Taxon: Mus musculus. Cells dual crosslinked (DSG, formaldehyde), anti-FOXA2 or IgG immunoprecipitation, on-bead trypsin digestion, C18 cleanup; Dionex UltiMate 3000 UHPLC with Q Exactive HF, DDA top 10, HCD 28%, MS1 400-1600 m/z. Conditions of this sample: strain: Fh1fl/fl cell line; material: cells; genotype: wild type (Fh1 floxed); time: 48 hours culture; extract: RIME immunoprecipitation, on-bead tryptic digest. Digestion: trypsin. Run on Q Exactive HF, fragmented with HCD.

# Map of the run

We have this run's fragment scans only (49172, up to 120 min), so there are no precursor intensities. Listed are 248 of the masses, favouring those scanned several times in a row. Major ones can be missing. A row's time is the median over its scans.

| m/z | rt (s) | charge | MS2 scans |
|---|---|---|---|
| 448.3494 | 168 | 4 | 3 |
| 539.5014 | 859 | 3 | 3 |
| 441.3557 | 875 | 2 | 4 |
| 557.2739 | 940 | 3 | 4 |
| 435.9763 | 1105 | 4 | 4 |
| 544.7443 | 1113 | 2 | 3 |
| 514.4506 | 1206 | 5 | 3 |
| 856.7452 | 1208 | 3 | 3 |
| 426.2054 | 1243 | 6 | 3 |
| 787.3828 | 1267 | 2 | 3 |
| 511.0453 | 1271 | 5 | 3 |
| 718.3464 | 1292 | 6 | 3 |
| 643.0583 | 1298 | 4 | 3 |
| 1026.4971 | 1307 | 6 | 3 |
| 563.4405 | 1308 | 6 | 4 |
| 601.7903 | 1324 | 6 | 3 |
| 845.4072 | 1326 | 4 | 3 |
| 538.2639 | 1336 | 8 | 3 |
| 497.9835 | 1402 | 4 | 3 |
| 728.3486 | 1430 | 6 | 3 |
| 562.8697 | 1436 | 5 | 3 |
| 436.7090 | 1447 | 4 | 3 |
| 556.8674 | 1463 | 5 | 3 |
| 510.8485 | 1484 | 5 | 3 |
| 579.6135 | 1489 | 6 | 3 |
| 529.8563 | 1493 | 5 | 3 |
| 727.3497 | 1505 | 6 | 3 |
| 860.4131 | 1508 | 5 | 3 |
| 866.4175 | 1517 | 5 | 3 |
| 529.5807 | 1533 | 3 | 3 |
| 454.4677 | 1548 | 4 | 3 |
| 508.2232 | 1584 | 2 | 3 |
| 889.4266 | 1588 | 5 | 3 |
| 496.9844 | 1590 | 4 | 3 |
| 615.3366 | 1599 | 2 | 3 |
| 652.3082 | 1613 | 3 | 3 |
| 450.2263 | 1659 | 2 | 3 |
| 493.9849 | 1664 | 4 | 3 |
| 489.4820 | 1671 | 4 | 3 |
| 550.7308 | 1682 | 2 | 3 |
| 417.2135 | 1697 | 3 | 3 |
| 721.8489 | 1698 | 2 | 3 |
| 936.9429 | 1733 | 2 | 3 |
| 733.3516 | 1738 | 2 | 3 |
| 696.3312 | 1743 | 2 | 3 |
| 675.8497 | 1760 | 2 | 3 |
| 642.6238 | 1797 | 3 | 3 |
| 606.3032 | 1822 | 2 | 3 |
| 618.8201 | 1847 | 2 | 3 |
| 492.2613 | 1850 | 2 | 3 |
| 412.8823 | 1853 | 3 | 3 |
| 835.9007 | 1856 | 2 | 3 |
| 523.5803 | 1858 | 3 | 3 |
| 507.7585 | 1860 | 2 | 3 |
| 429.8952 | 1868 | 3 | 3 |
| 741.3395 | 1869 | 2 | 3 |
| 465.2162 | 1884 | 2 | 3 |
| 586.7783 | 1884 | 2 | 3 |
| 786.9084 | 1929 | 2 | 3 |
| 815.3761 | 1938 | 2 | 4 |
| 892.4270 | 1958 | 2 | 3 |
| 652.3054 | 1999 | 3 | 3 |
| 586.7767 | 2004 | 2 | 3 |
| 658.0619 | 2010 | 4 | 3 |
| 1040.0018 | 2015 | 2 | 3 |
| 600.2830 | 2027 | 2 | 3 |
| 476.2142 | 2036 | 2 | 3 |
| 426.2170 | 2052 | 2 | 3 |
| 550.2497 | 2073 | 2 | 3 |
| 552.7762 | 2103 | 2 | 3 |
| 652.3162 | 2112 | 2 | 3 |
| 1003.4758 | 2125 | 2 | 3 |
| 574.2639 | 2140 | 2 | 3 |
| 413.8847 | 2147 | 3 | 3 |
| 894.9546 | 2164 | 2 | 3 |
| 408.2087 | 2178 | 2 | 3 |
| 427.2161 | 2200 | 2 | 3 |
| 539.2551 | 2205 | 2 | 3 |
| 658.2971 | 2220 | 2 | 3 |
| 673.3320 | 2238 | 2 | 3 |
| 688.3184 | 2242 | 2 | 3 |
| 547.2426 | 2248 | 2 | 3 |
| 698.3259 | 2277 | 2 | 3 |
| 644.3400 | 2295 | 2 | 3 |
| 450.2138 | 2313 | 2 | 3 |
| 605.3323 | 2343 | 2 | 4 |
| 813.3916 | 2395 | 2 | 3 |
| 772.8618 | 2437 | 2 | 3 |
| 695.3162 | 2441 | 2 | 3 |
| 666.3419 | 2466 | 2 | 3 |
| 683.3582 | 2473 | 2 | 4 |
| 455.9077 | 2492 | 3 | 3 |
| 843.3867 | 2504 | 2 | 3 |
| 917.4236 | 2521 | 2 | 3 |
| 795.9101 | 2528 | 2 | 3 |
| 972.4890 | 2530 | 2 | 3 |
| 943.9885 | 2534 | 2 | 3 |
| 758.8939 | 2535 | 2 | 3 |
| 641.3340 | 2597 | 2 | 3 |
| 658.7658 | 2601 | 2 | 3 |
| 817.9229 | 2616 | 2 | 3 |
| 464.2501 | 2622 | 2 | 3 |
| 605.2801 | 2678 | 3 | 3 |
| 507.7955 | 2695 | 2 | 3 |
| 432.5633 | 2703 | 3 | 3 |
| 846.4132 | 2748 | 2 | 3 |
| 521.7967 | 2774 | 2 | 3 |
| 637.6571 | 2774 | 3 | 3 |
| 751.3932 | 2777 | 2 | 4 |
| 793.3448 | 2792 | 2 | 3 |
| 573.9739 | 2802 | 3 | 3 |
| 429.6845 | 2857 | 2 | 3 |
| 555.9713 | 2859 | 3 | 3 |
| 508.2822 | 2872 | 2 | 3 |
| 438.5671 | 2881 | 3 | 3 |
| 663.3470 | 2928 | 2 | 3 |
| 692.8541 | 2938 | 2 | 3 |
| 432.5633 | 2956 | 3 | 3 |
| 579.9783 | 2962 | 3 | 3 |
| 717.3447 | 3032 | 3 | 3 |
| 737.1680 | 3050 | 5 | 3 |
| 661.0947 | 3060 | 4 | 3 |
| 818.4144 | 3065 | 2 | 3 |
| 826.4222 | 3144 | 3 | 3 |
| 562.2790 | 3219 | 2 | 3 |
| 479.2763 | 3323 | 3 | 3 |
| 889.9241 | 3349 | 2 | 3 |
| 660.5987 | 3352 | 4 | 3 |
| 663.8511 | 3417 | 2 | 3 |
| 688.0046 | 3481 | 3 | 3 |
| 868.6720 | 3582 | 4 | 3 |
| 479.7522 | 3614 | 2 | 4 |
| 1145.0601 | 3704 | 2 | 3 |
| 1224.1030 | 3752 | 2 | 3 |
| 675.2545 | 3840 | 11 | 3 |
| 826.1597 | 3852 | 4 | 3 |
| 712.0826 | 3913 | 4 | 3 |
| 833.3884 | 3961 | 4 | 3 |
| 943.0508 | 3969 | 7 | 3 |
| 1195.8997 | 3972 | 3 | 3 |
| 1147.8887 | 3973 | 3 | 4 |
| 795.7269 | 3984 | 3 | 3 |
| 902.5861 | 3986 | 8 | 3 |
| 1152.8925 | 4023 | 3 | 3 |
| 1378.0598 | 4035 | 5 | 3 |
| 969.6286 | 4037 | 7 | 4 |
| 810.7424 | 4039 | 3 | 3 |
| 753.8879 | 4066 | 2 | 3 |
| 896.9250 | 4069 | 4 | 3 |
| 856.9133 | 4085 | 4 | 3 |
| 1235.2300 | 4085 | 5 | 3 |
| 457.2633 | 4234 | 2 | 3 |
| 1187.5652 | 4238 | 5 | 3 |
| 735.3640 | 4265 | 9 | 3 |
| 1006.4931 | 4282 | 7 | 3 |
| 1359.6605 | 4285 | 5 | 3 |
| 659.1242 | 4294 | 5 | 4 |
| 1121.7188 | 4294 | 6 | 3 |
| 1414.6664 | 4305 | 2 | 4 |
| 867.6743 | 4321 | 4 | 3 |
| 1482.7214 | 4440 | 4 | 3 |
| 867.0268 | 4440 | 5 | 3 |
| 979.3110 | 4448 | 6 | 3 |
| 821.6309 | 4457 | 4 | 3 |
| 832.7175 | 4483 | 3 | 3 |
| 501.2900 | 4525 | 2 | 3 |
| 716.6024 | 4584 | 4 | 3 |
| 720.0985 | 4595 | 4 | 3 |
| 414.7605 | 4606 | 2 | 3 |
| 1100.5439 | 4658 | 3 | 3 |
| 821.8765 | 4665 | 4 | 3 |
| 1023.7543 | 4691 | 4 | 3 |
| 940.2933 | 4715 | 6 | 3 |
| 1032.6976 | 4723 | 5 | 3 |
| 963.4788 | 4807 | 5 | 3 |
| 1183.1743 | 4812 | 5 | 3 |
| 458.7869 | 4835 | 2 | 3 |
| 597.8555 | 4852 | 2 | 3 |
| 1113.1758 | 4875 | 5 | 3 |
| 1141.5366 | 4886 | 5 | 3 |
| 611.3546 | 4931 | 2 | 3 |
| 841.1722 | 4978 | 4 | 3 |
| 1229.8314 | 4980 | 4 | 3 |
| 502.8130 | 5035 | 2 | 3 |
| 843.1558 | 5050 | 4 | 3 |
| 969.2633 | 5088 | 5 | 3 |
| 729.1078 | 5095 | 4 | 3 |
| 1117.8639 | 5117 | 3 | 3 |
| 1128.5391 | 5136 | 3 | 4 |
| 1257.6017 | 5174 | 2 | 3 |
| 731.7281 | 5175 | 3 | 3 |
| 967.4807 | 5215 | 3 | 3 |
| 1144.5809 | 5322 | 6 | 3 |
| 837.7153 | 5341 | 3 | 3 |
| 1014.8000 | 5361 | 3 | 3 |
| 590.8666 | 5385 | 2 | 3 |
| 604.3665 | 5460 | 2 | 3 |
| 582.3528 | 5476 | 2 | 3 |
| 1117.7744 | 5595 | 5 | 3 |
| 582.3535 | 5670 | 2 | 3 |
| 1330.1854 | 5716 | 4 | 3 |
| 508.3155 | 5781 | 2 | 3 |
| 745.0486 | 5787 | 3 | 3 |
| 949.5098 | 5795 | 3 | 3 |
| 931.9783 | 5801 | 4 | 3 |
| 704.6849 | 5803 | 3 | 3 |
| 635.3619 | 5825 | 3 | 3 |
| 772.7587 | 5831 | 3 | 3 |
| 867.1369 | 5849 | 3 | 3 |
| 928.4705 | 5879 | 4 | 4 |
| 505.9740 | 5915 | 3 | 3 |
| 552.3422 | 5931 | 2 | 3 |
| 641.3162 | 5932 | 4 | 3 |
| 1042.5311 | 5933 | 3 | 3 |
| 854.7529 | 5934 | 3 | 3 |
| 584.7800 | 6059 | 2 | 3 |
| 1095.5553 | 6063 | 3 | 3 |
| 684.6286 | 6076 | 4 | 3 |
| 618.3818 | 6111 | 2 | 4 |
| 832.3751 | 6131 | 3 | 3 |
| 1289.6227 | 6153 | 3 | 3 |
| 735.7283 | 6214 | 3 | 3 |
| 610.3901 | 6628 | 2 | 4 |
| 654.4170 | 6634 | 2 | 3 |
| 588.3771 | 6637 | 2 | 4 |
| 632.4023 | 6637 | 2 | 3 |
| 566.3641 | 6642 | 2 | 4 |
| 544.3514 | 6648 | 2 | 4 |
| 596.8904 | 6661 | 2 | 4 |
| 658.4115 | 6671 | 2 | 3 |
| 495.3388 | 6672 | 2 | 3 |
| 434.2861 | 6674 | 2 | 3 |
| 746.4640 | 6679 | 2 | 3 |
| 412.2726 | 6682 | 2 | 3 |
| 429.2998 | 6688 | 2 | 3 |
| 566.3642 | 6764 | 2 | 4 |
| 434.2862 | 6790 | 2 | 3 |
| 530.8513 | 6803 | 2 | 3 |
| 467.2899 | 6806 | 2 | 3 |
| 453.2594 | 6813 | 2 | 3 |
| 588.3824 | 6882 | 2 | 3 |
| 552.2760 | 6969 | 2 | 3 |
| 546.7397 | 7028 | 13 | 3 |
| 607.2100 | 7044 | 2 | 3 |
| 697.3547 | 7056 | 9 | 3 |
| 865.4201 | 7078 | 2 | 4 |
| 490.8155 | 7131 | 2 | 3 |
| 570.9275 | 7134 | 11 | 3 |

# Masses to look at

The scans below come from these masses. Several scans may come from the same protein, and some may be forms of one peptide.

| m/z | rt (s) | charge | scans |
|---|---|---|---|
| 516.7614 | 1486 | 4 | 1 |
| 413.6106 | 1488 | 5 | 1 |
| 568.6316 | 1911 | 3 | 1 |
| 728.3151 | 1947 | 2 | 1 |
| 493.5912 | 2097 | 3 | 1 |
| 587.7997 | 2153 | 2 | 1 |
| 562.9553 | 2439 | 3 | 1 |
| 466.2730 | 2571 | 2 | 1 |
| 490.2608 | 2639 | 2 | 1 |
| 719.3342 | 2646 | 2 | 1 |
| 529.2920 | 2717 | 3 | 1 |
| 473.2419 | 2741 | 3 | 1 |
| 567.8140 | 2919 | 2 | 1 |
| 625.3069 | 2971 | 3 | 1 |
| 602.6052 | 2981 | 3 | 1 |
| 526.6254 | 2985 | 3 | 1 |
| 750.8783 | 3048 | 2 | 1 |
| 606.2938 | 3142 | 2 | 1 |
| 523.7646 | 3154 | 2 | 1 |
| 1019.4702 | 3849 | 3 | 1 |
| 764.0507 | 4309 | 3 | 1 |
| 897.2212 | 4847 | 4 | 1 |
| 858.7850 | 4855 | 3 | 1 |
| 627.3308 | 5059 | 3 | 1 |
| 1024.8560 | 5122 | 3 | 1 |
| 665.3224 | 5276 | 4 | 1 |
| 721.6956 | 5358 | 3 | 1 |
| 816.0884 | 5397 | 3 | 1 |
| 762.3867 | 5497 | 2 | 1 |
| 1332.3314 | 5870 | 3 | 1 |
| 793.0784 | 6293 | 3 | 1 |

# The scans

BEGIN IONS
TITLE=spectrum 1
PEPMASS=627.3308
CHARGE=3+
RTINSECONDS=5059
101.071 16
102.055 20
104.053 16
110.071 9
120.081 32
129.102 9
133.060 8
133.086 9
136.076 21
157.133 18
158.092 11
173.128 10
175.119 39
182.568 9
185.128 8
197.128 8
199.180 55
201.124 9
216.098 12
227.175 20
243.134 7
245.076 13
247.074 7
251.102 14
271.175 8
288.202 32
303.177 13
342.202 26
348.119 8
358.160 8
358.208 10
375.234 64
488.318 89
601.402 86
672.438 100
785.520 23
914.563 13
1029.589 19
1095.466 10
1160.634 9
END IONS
Possible identities:
1. IIDYSQMDELALLSLR: 99%
Labelled peaks: 672.44 [y6], 488.32 [y4], 601.40 [y5], 375.23 [y3], 199.18 [a2], 175.12 [y1], 288.20 [y2], 342.20 [b3], 785.52 [y7], 136.08 [immonium Y], 227.18 [b2], 102.06 [immonium E], 1029.59 [y9], 157.13 [LA-CO internal], 101.07 [immonium Q], 104.05 [immonium M], 251.10 [YS internal], 245.08 [DE internal], 914.56 [y8], 216.10 [SQ internal], 158.09 [y1-NH3], 358.21 [y3-NH3], 1095.47 [b9], 173.13 [LS-CO internal], 1160.63 [y10], 201.12 [LS internal], 185.13 [LA internal], 358.16 [DEL internal], 271.18 [y2-NH3], 247.07 [MD internal], 243.13 [EL internal]

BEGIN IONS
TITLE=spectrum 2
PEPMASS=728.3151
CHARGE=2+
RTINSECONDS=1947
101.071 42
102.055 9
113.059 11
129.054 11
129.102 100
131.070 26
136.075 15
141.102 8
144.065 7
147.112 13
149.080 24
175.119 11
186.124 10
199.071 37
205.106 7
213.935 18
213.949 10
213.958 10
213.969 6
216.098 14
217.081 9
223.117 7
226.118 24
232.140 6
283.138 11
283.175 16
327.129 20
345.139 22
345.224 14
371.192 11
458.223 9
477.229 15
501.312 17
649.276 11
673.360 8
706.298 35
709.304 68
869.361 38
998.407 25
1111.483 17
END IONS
Possible identities:
1. DTQLEYGGDSQDK: 99%
Labelled peaks: 129.10 [y1-H2O], 101.07 [immonium Q], 869.36 [y8], 199.07 [b2-H2O], 706.30 [y7], 998.41 [y9], 345.14 [b3], 327.13 [b3-H2O], 1111.48 [y10], 477.23 [y4], 136.08 [immonium Y], 147.11 [y1], 649.28 [y6], 371.19 [QLE internal], 217.08 [b2], 458.22 [b4], 102.06 [immonium E]

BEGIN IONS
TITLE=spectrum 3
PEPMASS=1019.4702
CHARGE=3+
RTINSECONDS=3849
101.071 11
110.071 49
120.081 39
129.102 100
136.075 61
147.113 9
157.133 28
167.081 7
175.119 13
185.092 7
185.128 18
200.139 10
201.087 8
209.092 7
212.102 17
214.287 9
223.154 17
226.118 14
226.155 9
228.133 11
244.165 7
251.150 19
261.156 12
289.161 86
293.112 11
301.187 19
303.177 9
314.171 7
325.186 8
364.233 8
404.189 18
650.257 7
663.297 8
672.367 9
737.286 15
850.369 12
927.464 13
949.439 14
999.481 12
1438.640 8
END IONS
Possible identities:
1. ALYDAELSQM(ox)QTHISDTSVVLSMDN(deam)NR via the M+1 peak: 85%
Labelled peaks: 289.16 [y2], 136.08 [immonium Y], 110.07 [immonium H], 157.13 [a2], 251.15 [HI internal], 404.19 [y3], 185.13 [b2], 223.15 [HI-CO internal], 737.29 [y6], 949.44 [y8], 175.12 [y1], 850.37 [y7], 101.07 [immonium Q], 1438.64 [y13], 201.09 [AE internal], 663.30 [b6], 314.17 [AEL internal], 650.26 [y5]

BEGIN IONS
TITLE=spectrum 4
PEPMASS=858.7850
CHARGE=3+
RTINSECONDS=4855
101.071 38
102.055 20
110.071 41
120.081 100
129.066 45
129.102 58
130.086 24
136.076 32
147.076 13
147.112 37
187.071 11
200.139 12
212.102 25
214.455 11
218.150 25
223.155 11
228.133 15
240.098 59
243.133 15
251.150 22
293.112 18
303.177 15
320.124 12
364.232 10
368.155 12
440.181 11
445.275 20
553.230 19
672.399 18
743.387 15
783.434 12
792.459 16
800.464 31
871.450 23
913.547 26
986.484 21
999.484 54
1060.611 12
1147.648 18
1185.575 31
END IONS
Possible identities:
1. KGTIDDLQQGELESFIQNLNLAK: 99%
Labelled peaks: 120.08 [immonium F], 129.10 [y1-H2O], 101.07 [immonium Q], 147.11 [y1], 800.46 [y7], 1185.58 [b11], 913.55 [y8], 218.15 [y2], 130.09 [y1-NH3], 871.45 [b8], 445.28 [y4], 102.06 [immonium E], 1147.65 [y10], 672.40 [y6], 743.39 [b7], 783.43 [y7-NH3], 200.14 [y2-H2O], 1060.61 [y9]

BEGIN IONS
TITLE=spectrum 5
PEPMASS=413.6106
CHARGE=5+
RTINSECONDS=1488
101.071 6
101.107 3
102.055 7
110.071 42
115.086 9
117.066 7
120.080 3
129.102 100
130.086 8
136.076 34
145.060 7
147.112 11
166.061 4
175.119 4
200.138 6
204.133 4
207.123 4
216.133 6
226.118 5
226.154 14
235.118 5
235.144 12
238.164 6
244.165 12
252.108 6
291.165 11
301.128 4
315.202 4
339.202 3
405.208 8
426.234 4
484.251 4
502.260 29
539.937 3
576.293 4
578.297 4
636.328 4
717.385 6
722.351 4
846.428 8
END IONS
Possible identities:
1. SGVNHNIPHYVESKPNSGK: 99%
Labelled peaks: 129.10 [y1-H2O], 110.07 [immonium H], 136.08 [immonium Y], 502.26 [y5], 226.15 [KP internal], 147.11 [y1], 291.17 [y3], 405.21 [y4], 846.43 [y8], 130.09 [y1-NH3], 102.06 [immonium E], 145.06 [b2], 117.07 [a2], 216.13 [a3], 717.39 [y7], 252.11 [NH internal], 235.12 [PH internal], 226.12 [b3-H2O], 207.12 [PH-CO internal], 722.35 [b7], 204.13 [y2], 484.25 [y5-H2O], 301.13 [HY internal], 101.11 [immonium K]

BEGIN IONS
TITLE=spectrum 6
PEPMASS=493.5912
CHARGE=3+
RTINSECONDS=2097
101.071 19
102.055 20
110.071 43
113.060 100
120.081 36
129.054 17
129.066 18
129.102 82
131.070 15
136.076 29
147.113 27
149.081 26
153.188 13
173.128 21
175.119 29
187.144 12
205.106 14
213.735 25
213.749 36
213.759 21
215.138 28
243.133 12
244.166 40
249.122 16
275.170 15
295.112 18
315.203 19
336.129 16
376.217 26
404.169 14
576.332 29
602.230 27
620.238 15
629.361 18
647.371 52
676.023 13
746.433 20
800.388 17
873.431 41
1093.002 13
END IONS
Possible identities:
1. EHHESIVASLTQK: 99%
Labelled peaks: 129.10 [y1-H2O], 647.37 [y6], 110.07 [immonium H], 576.33 [y5], 147.11 [y1], 602.23 [b5-H2O], 376.22 [y3], 746.43 [y7], 102.06 [a1], 101.07 [immonium Q], 629.36 [y6-H2O], 275.17 [y2], 620.24 [b5], 404.17 [b3]

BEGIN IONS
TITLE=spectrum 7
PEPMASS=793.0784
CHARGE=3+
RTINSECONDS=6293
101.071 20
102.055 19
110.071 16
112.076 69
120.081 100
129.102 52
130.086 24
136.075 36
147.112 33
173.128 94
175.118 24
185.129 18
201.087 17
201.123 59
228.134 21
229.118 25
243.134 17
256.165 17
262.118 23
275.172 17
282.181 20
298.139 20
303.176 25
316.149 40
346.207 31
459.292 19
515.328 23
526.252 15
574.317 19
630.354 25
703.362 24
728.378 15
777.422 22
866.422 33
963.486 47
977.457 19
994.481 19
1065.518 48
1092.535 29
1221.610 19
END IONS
Possible identities:
1. SLDLDSIIAEVKAQYEDIAQR: 90%
Labelled peaks: 173.13 [a2], 201.12 [b2], 316.15 [b3], 136.08 [immonium Y], 303.18 [y2], 175.12 [y1], 101.07 [immonium Q], 298.14 [b3-H2O], 1221.61 [y10], 102.06 [immonium E], 526.25 [b5-H2O]

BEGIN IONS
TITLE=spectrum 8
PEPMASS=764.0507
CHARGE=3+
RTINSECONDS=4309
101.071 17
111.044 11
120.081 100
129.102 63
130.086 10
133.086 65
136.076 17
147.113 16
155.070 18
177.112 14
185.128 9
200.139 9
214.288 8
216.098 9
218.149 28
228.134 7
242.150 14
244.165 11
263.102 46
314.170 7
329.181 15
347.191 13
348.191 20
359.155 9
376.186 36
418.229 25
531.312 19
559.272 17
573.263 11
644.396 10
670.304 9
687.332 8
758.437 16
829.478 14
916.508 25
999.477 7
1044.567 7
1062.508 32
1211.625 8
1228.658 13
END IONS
Possible identities:
1. VRSLNKMGASDPSDSSDPQVAK via the M+1 peak: 60%
2. FLSLTEEDLNKFESLTM(ox)GAK via the M+1 peak: 10%
Labelled peaks (first sequence): 120.08 [b2-NH3++], 129.10 [y1-H2O], 218.15 [y2], 101.07 [immonium Q], 147.11 [y1], 329.18 [y6++], 829.48 [b7], 130.09 [y1-NH3], 200.14 [y2-H2O], 216.10 [GAS internal], 1044.57 [b10]

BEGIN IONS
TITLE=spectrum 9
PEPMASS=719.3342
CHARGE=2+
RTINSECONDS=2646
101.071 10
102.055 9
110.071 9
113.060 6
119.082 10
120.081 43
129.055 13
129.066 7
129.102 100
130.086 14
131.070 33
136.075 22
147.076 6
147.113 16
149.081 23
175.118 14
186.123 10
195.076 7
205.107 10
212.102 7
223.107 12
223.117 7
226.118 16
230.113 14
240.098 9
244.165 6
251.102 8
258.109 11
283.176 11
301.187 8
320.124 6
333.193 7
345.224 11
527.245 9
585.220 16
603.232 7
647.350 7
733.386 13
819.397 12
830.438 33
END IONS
Possible identities:
1. TQEM(ox)LGDSVQWK: 90%
Labelled peaks: 129.10 [y1-H2O], 147.11 [y1], 230.11 [b2], 130.09 [y1-NH3], 819.40 [y7], 101.07 [immonium Q], 102.06 [immonium E], 647.35 [y5], 333.19 [y2], 212.10 [b2-H2O]

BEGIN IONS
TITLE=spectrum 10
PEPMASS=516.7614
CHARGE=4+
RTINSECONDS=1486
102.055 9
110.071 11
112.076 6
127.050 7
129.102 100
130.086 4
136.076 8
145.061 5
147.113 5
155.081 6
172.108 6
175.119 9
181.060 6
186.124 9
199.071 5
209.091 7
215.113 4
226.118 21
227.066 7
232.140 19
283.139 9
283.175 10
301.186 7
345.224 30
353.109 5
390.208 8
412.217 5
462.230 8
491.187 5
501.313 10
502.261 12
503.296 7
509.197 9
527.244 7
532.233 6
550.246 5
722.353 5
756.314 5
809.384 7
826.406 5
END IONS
The same neutral mass as scan 5, in a different charge state and at about the same time. Recurring here: that scan's b2, b7, y1 and y5.
Possible identities:
1. SGVNHNIPHYVESKPNSGK: 60%
Labelled peaks: 129.10 [y1-H2O], 226.12 [b3-H2O], 502.26 [y5], 110.07 [immonium H], 186.12 [y2-H2O], 102.06 [immonium E], 136.08 [immonium Y], 127.05 [b2-H2O], 722.35 [b7], 145.06 [b2], 147.11 [y1], 130.09 [y1-NH3]

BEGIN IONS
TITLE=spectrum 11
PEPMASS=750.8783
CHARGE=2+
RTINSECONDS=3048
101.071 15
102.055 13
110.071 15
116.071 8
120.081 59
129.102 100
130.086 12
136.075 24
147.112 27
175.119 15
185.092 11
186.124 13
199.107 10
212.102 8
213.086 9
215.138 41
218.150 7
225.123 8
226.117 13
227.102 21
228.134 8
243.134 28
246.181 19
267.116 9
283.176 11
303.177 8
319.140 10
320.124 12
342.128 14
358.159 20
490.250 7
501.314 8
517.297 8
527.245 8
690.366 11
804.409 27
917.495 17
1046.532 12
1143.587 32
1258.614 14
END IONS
Possible identities:
1. IEDPEINSIEDVK: 90%
Labelled peaks: 129.10 [y1-H2O], 215.14 [a2], 1143.59 [y10], 243.13 [b2], 147.11 [y1], 804.41 [y7], 358.16 [b3], 246.18 [y2], 917.50 [y8], 1258.61 [y11], 342.13 [EDP internal], 102.06 [immonium E], 1046.53 [y9], 130.09 [y1-NH3], 690.37 [y6], 225.12 [b2-H2O], 490.25 [y4]

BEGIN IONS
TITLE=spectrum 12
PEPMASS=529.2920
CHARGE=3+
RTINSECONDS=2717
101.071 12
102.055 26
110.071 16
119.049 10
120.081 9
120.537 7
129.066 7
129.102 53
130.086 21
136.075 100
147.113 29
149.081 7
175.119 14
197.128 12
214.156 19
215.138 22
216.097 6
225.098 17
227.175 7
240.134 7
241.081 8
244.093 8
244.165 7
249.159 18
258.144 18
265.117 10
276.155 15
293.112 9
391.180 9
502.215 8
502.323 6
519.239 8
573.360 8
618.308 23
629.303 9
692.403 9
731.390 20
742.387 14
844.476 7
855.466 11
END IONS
Possible identities:
1. YLSHQLLIVQDEK: 99%
Labelled peaks: 136.08 [immonium Y], 129.10 [y1-H2O], 147.11 [y1], 102.06 [immonium E], 618.31 [y5], 130.09 [y1-NH3], 731.39 [y6], 258.14 [y2-H2O], 249.16 [a2], 225.10 [SH internal], 110.07 [immonium H], 276.16 [y2], 742.39 [b6], 101.07 [immonium Q], 855.47 [b7], 629.30 [b5], 391.18 [y3], 519.24 [y4], 244.09 [QD internal], 502.22 [y4-NH3], 844.48 [y7], 227.18 [LL internal], 216.10 [QD-CO internal]

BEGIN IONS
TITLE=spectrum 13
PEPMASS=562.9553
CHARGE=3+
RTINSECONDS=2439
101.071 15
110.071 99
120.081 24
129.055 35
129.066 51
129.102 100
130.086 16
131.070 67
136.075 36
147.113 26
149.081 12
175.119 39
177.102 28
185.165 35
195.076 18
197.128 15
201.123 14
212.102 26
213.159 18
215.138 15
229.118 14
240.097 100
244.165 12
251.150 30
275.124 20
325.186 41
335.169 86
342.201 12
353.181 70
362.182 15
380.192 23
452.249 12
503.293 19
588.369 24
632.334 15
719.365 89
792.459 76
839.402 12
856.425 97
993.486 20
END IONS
Possible identities:
1. (pyro)-QQLVELHHSESLQR: 99%
Labelled peaks: 240.10 [b2], 110.07 [immonium H], 856.43 [y7], 719.37 [y6], 335.17 [b3-H2O], 353.18 [b3], 325.19 [a3], 175.12 [y1], 185.17 [LV-CO internal], 251.15 [LH internal], 212.10 [a2], 380.19 [ELH internal], 275.12 [HH internal], 993.49 [y8], 503.29 [y4], 213.16 [LV internal], 101.07 [immonium Q], 362.18 [ELH-H2O internal], 632.33 [y5], 201.12 [SL internal], 229.12 [VE internal], 342.20 [LVE internal], 452.25 [b4], 839.40 [y7-NH3]

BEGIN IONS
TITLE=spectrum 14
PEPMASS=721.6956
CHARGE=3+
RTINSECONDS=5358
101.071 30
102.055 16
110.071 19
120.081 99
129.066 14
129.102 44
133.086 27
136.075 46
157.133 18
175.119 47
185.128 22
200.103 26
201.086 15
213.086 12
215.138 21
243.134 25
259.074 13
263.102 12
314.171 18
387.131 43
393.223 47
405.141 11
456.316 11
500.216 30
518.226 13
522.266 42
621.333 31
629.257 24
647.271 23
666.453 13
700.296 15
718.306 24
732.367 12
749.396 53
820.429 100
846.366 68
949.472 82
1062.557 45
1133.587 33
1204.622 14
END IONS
Possible identities:
1. EM(ox)QLEAQIAALEAQVEAFR: 99%
Labelled peaks: 820.43 [y7], 120.08 [immonium F], 949.47 [y8], 846.37 [b7], 749.40 [y6], 175.12 [y1], 393.22 [y3], 1062.56 [y9], 387.13 [b3-H2O], 522.27 [y4], 1133.59 [y10], 621.33 [y5], 101.07 [immonium Q], 500.22 [b4-H2O], 200.10 [AQ internal], 243.13 [LE internal], 718.31 [b6], 629.26 [b5-H2O], 647.27 [b5], 185.13 [IA internal], 215.14 [LE-CO internal], 157.13 [IA-CO internal], 314.17 [LEA internal], 102.06 [a1], 700.30 [b6-H2O], 201.09 [EA internal], 1204.62 [y11], 259.07 [b2-H2O], 518.23 [b4], 213.09 [b2-CH4SO], 732.37 [y6-NH3], 405.14 [b3]

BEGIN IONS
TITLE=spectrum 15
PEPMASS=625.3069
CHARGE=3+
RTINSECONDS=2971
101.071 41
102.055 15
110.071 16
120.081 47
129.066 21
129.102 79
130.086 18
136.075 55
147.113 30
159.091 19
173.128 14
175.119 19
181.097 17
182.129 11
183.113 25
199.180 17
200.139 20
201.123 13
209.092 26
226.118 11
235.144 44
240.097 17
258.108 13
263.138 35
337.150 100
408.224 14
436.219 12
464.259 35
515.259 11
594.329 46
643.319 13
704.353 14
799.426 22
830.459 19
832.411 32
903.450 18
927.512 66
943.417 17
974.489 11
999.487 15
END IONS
Possible identities:
1. QSWLQEQAAGATQQAEK: 90%
Labelled peaks: 129.10 [y1-H2O], 101.07 [a1], 832.41 [y8], 147.11 [y1], 159.09 [immonium W], 130.09 [y1-NH3], 903.45 [y9], 102.06 [immonium E], 704.35 [y6], 643.32 [b5], 515.26 [b4], 974.49 [y10]

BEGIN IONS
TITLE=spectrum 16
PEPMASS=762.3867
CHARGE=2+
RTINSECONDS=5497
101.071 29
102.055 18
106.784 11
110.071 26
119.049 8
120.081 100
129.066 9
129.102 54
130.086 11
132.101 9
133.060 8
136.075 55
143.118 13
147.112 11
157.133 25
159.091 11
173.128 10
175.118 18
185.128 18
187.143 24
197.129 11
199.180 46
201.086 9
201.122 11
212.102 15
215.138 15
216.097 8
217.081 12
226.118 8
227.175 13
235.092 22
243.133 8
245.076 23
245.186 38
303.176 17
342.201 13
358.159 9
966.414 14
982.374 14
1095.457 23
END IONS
Relative to scan 1, the neutral mass is about 356.21 Da lighter. Recurring here: that scan's b2, b3 and b9. Moved by the same mass: scan 1's y4 to 132.10 (y1 here), y5 to 245.19 (y2 here).
Possible identities:
1. IIDYSQMDELALL: 99%
Labelled peaks: 136.08 [immonium Y], 199.18 [a2], 245.19 [y2], 101.07 [immonium Q], 1095.46 [b9], 102.06 [immonium E], 966.41 [b8], 342.20 [b3], 227.18 [b2], 358.16 [DEL internal], 132.10 [y1]

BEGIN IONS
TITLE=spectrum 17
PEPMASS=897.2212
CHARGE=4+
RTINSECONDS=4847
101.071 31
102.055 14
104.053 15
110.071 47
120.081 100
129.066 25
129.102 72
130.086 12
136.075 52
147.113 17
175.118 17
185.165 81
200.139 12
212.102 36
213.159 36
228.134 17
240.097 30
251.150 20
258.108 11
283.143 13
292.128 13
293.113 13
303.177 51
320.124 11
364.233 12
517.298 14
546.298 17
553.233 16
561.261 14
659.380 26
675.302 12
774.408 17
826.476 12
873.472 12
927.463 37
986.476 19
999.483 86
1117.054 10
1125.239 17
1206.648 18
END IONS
Possible identities:
1. VLSADALRPGM(ox)LLTGTVSSLEDHGYLVDIGVGGTR: 90%
Labelled peaks: 185.17 [a2], 136.08 [immonium Y], 110.07 [immonium H], 213.16 [b2], 659.38 [y7], 1206.65 [y12], 546.30 [y6], 175.12 [y1], 774.41 [y8], 1125.24 [y33+++], 104.05 [immonium M], 102.06 [immonium E], 826.48 [b8], 873.47 [y9], 258.11 [ADA internal], 1117.05 [y22++]

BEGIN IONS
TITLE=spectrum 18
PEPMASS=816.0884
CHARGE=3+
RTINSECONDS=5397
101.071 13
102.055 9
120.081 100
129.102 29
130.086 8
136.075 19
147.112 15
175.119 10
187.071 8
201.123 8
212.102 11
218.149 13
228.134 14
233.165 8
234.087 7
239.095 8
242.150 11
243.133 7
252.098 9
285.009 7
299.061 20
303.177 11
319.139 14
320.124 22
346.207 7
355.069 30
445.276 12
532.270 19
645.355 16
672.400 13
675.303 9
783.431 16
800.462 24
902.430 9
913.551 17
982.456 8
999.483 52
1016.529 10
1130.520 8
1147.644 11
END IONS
Relative to scan 4, this peptide measures about 128.09 Da lighter. Recurring here: scan 4's y1, y2, y4, y6, y7, y8 and y10.
Possible identities:
1. GTIDDLQQGELESFIQNLNLAK: 90%
Labelled peaks: 120.08 [immonium F], 129.10 [y1-H2O], 800.46 [y7], 913.55 [y8], 783.43 [y7-NH3], 147.11 [y1], 672.40 [y6], 101.07 [immonium Q], 218.15 [y2], 445.28 [y4], 1147.64 [y10], 102.06 [immonium E], 201.12 [y2-NH3], 130.09 [y1-NH3]

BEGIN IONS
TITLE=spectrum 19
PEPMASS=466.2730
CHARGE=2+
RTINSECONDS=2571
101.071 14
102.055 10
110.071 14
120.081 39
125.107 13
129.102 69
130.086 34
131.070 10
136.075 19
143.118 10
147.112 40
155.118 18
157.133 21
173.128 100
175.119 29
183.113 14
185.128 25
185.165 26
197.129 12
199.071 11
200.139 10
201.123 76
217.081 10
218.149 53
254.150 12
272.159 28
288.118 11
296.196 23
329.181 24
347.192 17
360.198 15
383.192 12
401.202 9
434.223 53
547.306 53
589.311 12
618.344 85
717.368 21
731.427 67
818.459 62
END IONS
Possible identities:
1. LSLALSEAK: 90%
Labelled peaks: 173.13 [a2], 618.34 [y6], 201.12 [b2], 129.10 [y1-H2O], 731.43 [y7], 818.46 [y8], 434.22 [y4], 218.15 [y2], 547.31 [y5], 147.11 [y1], 130.09 [y1-NH3], 272.16 [SLA internal], 185.13 [LA internal], 329.18 [y3-H2O], 296.20 [b3-H2O], 157.13 [LA-CO internal], 347.19 [y3], 183.11 [b2-H2O], 254.15 [SLA-H2O internal], 199.07 [SE-H2O internal], 288.12 [SEA internal], 217.08 [SE internal], 102.06 [immonium E], 200.14 [y2-H2O], 401.20 [ALSE internal]

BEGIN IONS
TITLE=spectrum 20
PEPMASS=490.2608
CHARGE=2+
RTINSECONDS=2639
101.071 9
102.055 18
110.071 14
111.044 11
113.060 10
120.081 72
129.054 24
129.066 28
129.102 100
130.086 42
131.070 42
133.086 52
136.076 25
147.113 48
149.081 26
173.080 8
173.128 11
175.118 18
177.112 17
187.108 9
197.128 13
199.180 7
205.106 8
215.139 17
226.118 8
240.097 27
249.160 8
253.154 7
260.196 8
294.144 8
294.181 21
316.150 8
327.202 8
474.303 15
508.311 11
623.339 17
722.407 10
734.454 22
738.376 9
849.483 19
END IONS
Possible identities:
1. EQVDTLFK: 90%
Labelled peaks: 129.10 [y1-H2O], 120.08 [immonium F], 147.11 [y1], 130.09 [y1-NH3], 240.10 [b2-H2O], 294.18 [y2], 102.06 [a1], 623.34 [y5], 508.31 [y4], 722.41 [y6], 101.07 [immonium Q], 316.15 [VDT internal]

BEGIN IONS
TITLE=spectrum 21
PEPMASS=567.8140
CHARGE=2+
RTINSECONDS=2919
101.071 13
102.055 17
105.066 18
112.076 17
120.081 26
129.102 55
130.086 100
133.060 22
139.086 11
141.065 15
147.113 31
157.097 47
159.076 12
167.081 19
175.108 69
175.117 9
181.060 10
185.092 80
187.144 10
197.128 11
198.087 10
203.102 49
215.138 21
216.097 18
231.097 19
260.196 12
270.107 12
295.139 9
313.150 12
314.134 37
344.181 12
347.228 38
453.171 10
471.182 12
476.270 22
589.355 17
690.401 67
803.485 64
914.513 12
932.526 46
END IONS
Possible identities:
1. TTEITLESLK: 99%
Labelled peaks: 130.09 [y1-NH3], 185.09 [b2-H2O], 175.11 [a2], 690.40 [y6], 803.49 [y7], 129.10 [y1-H2O], 203.10 [b2], 932.53 [y8], 347.23 [y3], 314.13 [b3-H2O], 147.11 [y1], 476.27 [y4], 215.14 [IT internal], 231.10 [TE internal], 102.06 [immonium E], 589.36 [y5], 914.51 [y8-H2O], 260.20 [y2], 344.18 [TEI internal], 197.13 [IT-H2O internal], 187.14 [IT-CO internal]

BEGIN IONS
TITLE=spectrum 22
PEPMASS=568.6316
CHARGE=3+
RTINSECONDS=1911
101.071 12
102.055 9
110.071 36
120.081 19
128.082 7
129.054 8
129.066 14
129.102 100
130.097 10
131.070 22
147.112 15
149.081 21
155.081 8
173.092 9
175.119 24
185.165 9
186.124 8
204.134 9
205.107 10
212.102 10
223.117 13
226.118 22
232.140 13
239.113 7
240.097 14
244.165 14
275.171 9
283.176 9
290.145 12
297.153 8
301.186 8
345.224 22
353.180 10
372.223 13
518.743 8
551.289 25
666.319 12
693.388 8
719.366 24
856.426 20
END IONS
Against scan 13, this peptide measures about 17.03 Da heavier. Recurring here: that scan's y1, y6 and y7.
Possible identities:
1. QQLVELHHSESLQR: 60%
Labelled peaks: 110.07 [immonium H], 175.12 [y1], 719.37 [y6], 856.43 [y7], 240.10 [b2-NH3], 101.07 [a1], 353.18 [b3-NH3], 102.06 [immonium E], 693.39 [b6-H2O], 239.11 [b2-H2O]

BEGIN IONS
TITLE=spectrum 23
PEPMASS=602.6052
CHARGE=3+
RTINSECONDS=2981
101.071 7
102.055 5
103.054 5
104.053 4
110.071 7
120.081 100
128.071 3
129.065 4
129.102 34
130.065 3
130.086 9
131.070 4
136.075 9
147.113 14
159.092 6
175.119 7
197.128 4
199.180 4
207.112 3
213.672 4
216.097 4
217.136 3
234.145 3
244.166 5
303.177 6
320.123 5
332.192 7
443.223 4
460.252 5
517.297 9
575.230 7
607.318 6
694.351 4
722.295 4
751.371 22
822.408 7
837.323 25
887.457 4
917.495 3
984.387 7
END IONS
Possible identities:
1. KSEDDFDFAGSFQGQK: 99%
Labelled peaks: 120.08 [immonium F], 129.10 [y1-H2O], 837.32 [b7], 751.37 [y7], 147.11 [y1], 130.09 [y1-NH3], 101.07 [immonium Q], 332.19 [y3], 984.39 [b8], 575.23 [b5], 822.41 [y8], 607.32 [y5], 102.06 [immonium E], 460.25 [y4], 722.30 [b6], 129.07 [AG internal], 443.22 [y4-NH3], 216.10 [AGS internal], 694.35 [y6]

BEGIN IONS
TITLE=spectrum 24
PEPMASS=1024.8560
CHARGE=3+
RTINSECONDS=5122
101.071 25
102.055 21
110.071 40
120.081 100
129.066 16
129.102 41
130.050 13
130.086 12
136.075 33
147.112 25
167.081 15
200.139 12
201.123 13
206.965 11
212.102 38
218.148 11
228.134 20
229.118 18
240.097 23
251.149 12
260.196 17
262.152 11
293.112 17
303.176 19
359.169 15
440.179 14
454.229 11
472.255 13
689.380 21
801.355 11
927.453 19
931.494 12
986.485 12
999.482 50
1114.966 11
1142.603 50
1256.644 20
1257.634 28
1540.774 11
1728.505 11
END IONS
Possible identities:
1. VEGSEPTTPFNLFIGNLNPNK(glut)SVNELK: 40%
Labelled peaks: 120.08 [immonium F], 1142.60 [y9], 129.10 [y1-H2O], 147.11 [y1], 102.06 [immonium E], 689.38 [y6], 1256.64 [y10], 229.12 [b2], 260.20 [y2], 359.17 [PFN internal], 201.12 [a2], 472.26 [PFNL internal], 130.09 [y1-NH3], 454.23 [PNK(glut) internal], 801.36 [b8]

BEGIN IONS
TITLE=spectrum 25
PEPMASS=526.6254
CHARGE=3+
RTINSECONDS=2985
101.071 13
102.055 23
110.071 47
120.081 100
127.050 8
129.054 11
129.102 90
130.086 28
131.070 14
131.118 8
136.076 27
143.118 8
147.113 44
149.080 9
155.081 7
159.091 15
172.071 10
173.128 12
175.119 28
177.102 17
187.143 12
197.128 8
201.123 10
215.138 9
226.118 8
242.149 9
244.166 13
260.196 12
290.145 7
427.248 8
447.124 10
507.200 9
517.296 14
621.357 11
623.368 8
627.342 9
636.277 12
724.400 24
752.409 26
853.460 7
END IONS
Possible identities:
1. KPGLDGRTYSELLK via the M+1 peak: 75%
Labelled peaks: 129.10 [y1-H2O], 147.11 [y1], 130.09 [y1-NH3], 136.08 [immonium Y], 752.41 [y6], 724.40 [b7], 102.06 [immonium E], 187.14 [y3++], 260.20 [y2], 853.46 [y7]

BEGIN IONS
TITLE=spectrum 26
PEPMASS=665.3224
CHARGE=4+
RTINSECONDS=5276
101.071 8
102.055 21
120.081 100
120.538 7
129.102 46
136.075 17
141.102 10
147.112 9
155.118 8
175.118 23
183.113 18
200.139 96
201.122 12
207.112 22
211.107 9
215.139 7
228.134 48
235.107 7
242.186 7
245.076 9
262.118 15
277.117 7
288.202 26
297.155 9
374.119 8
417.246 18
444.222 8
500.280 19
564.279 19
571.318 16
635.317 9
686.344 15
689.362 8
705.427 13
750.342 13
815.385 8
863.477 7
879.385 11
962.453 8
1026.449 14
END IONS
Possible identities:
1. NLSFNITEDELKEVFEDAM(ox)EIR: 90%
Labelled peaks: 120.08 [immonium F], 200.14 [a2], 228.13 [b2], 288.20 [y2], 175.12 [y1], 207.11 [SF-CO internal], 102.06 [immonium E], 500.28 [y4-CH4SO], 564.28 [y4], 417.25 [y3], 183.11 [LS-H2O internal], 571.32 [y5-CH4SO], 686.34 [y6-CH4SO], 262.12 [FN internal], 1026.45 [y8], 750.34 [y6], 201.12 [LS internal], 879.39 [y7], 245.08 [ED internal], 211.11 [b2-NH3], 297.16 [b3-H2O], 635.32 [y5], 962.45 [y8-CH4SO], 815.39 [y7-CH4SO], 689.36 [b6], 444.22 [b4-H2O], 374.12 [EDE internal], 215.14 [IT internal], 277.12 [FE internal], 242.19 [LK internal], 235.11 [SF internal]

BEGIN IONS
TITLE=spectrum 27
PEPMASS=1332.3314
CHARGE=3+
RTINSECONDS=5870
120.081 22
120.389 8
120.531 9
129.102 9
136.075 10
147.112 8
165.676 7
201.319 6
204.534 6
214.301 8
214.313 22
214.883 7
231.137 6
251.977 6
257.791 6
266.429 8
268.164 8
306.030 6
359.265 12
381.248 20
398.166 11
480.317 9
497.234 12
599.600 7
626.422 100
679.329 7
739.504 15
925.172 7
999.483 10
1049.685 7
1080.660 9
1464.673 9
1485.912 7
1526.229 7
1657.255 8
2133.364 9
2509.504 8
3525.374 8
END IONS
Possible identities:
1. SN(-nh3)GGVVSLSVEHSEVSSAFATEEQSWNLNNLLPGLLVK: 35%
Labelled peaks: 626.42 [y6], 120.08 [immonium F], 381.25 [LLPG internal], 739.50 [y7], 497.23 [b6], 359.27 [y3], 398.17 [b5], 129.10 [y1-H2O], 480.32 [PGLLV internal], 268.16 [LPG internal], 147.11 [y1]

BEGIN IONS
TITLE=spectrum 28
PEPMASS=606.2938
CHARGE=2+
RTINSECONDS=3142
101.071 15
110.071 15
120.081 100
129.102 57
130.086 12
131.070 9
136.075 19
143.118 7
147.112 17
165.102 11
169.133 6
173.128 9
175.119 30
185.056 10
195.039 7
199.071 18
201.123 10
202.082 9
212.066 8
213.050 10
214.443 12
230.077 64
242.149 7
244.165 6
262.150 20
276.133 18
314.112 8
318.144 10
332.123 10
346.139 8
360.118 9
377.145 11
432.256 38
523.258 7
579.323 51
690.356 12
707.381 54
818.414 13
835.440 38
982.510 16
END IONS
Possible identities:
1. DNFQQFGLSR: 99%
Labelled peaks: 120.08 [immonium F], 230.08 [b2], 707.38 [y6], 579.32 [y5], 835.44 [y7], 432.26 [y4], 175.12 [y1], 262.15 [y2], 276.13 [FQ internal], 982.51 [y8], 101.07 [immonium Q], 818.41 [y7-NH3], 690.36 [y6-NH3], 377.15 [b3], 201.12 [LS internal], 213.05 [b2-NH3], 202.08 [a2], 360.12 [b3-NH3], 173.13 [LS-CO internal], 212.07 [b2-H2O]

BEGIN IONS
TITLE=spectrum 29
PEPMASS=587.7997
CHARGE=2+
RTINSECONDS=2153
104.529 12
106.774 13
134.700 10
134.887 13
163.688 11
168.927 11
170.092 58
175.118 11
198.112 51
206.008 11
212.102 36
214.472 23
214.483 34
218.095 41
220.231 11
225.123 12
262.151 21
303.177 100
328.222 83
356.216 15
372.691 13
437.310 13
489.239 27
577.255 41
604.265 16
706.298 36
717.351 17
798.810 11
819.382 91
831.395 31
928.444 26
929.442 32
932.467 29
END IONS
Possible identities: no reliable match

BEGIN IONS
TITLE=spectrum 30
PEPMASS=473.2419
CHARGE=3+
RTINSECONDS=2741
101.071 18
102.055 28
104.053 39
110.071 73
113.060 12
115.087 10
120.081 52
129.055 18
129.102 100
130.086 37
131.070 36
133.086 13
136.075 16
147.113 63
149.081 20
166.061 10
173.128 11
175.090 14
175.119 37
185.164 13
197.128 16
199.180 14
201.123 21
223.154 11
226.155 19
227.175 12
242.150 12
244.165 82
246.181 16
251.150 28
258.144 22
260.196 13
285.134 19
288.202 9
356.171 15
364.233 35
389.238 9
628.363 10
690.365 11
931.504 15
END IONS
Possible identities:
1. MAFHLQATEIEK: 80%
Labelled peaks: 129.10 [y1-H2O], 110.07 [immonium H], 147.11 [y1], 120.08 [immonium F], 104.05 [immonium M], 130.09 [y1-NH3], 102.06 [immonium E], 258.14 [y2-H2O], 101.07 [immonium Q], 356.17 [b6-NH3++], 931.50 [y8], 175.09 [a2], 690.37 [y6], 389.24 [y3]

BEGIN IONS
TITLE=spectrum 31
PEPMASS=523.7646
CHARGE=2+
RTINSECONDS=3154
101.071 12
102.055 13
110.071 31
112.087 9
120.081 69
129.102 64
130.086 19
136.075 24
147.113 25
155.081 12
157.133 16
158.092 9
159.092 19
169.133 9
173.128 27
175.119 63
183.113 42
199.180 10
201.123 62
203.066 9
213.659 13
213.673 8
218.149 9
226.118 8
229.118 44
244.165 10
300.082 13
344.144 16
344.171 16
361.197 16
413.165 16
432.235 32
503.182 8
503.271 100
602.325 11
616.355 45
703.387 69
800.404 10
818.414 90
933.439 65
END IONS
Possible identities:
1. LDDSLAAWR: 99%
Labelled peaks: 503.27 [y4], 818.41 [y7], 703.39 [y6], 933.44 [y8], 175.12 [y1], 201.12 [a2], 616.36 [y5], 229.12 [b2], 432.24 [y3], 159.09 [immonium W], 344.17 [y2-NH3], 413.17 [b4-H2O], 344.14 [b3], 361.20 [y2], 800.40 [y7-H2O], 158.09 [y1-NH3], 112.09 [immonium R-NH3], 203.07 [DS internal]

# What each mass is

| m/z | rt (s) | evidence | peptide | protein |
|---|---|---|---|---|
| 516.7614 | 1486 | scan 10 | SGVNHNIPHYVESKPNSGK (uncertain) | Cep152, if the peptide is right |
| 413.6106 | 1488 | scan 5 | SGVNHNIPHYVESKPNSGK | Cep152 |
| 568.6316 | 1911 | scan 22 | QQLVELHHSESLQR (uncertain) | Cep152, if the peptide is right |
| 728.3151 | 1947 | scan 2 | DTQLEYGGDSQDK | Cep152 |
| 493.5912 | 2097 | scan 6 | EHHESIVASLTQK | Cep152 |
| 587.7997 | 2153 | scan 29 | no label | - |
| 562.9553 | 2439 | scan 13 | (pyro)-QQLVELHHSESLQR | Cep152 |
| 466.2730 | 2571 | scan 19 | LSLALSEAK | Cep152 |
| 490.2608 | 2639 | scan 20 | EQVDTLFK | Cebpz |
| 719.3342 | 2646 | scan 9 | TQEM(ox)LGDSVQWK | Cep152 |
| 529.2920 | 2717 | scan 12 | YLSHQLLIVQDEK | Cep152 |
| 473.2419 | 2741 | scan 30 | MAFHLQATEIEK (uncertain) | Pdcd11, if the peptide is right |
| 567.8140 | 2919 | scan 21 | TTEITLESLK | Cep152 |
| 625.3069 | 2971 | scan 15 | QSWLQEQAAGATQQAEK | Cep152 |
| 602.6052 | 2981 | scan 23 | KSEDDFDFAGSFQGQK | Cebpz |
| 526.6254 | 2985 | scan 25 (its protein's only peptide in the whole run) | KPGLDGRTYSELLK via the M+1 peak (uncertain) | Tpgs1, if the peptide is right (rests on one peptide) |
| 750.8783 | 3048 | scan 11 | IEDPEINSIEDVK | Pdcd11 |
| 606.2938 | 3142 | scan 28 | DNFQQFGLSR | Cep152 |
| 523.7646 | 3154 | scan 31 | LDDSLAAWR | Cep152 |
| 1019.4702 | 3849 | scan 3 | ALYDAELSQM(ox)QTHISDTSVVLSMDN(deam)NR via the M+1 peak | KRT6B of Homo sapiens (or a close relative), a contaminant |
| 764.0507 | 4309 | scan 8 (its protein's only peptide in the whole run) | VRSLNKMGASDPSDSSDPQVAK via the M+1 peak (uncertain) | Ttn, if the peptide is right (rests on one peptide) |
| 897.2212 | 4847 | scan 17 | VLSADALRPGM(ox)LLTGTVSSLEDHGYLVDIGVGGTR | Pdcd11 |
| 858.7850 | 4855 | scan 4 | KGTIDDLQQGELESFIQNLNLAK | Cebpz |
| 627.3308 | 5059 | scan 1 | IIDYSQMDELALLSLR | Pdcd11 |
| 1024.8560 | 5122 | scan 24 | VEGSEPTTPFNLFIGNLNPNK(glut)SVNELK (only a guess) | Ncl, if the peptide is right |
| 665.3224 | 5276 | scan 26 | NLSFNITEDELKEVFEDAM(ox)EIR | Ncl |
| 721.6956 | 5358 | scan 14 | EM(ox)QLEAQIAALEAQVEAFR | Cep152 |
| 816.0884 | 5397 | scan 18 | GTIDDLQQGELESFIQNLNLAK | Cebpz |
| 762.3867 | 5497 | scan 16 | IIDYSQMDELALL | Pdcd11 |
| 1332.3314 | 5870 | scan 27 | SN(-nh3)GGVVSLSVEHSEVSSAFATEEQSWNLNNLLPGLLVK (only a guess) | Pdcd11, if the peptide is right |
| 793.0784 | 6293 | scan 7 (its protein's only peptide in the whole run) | SLDLDSIIAEVKAQYEDIAQR | Krt6a (or a close relative), a contaminant (rests on one peptide) |

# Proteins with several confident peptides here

- Scans 1, 11, 16 and 17: 4 peptides of Protein RRP5 homolog (Pdcd11, Q6NS46). These scans cover residues 178-212, 421-436 and 1321-1333 of its 1862 residues. Scans 27 and 30 may belong here too.
- Scans 2, 5, 6, 9, 12, 13, 14, 15, 19, 21, 28 and 31: 12 peptides of Centrosomal protein of 152 kDa (Cep152, A2AUM9). These scans cover residues 160-169, 258-270, 291-309, 321-344, 347-359, 776-792, 810-818, 929-937, 1086-1098, 1423-1441 and 1632-1643 of its 1736 residues. Scans 10 and 22 may belong here too.
- Scans 4, 18, 20 and 23: 4 peptides of CCAAT/enhancer-binding protein zeta (Cebpz, P53569). These scans cover residues 73-95, 506-513 and 948-963 of its 1052 residues.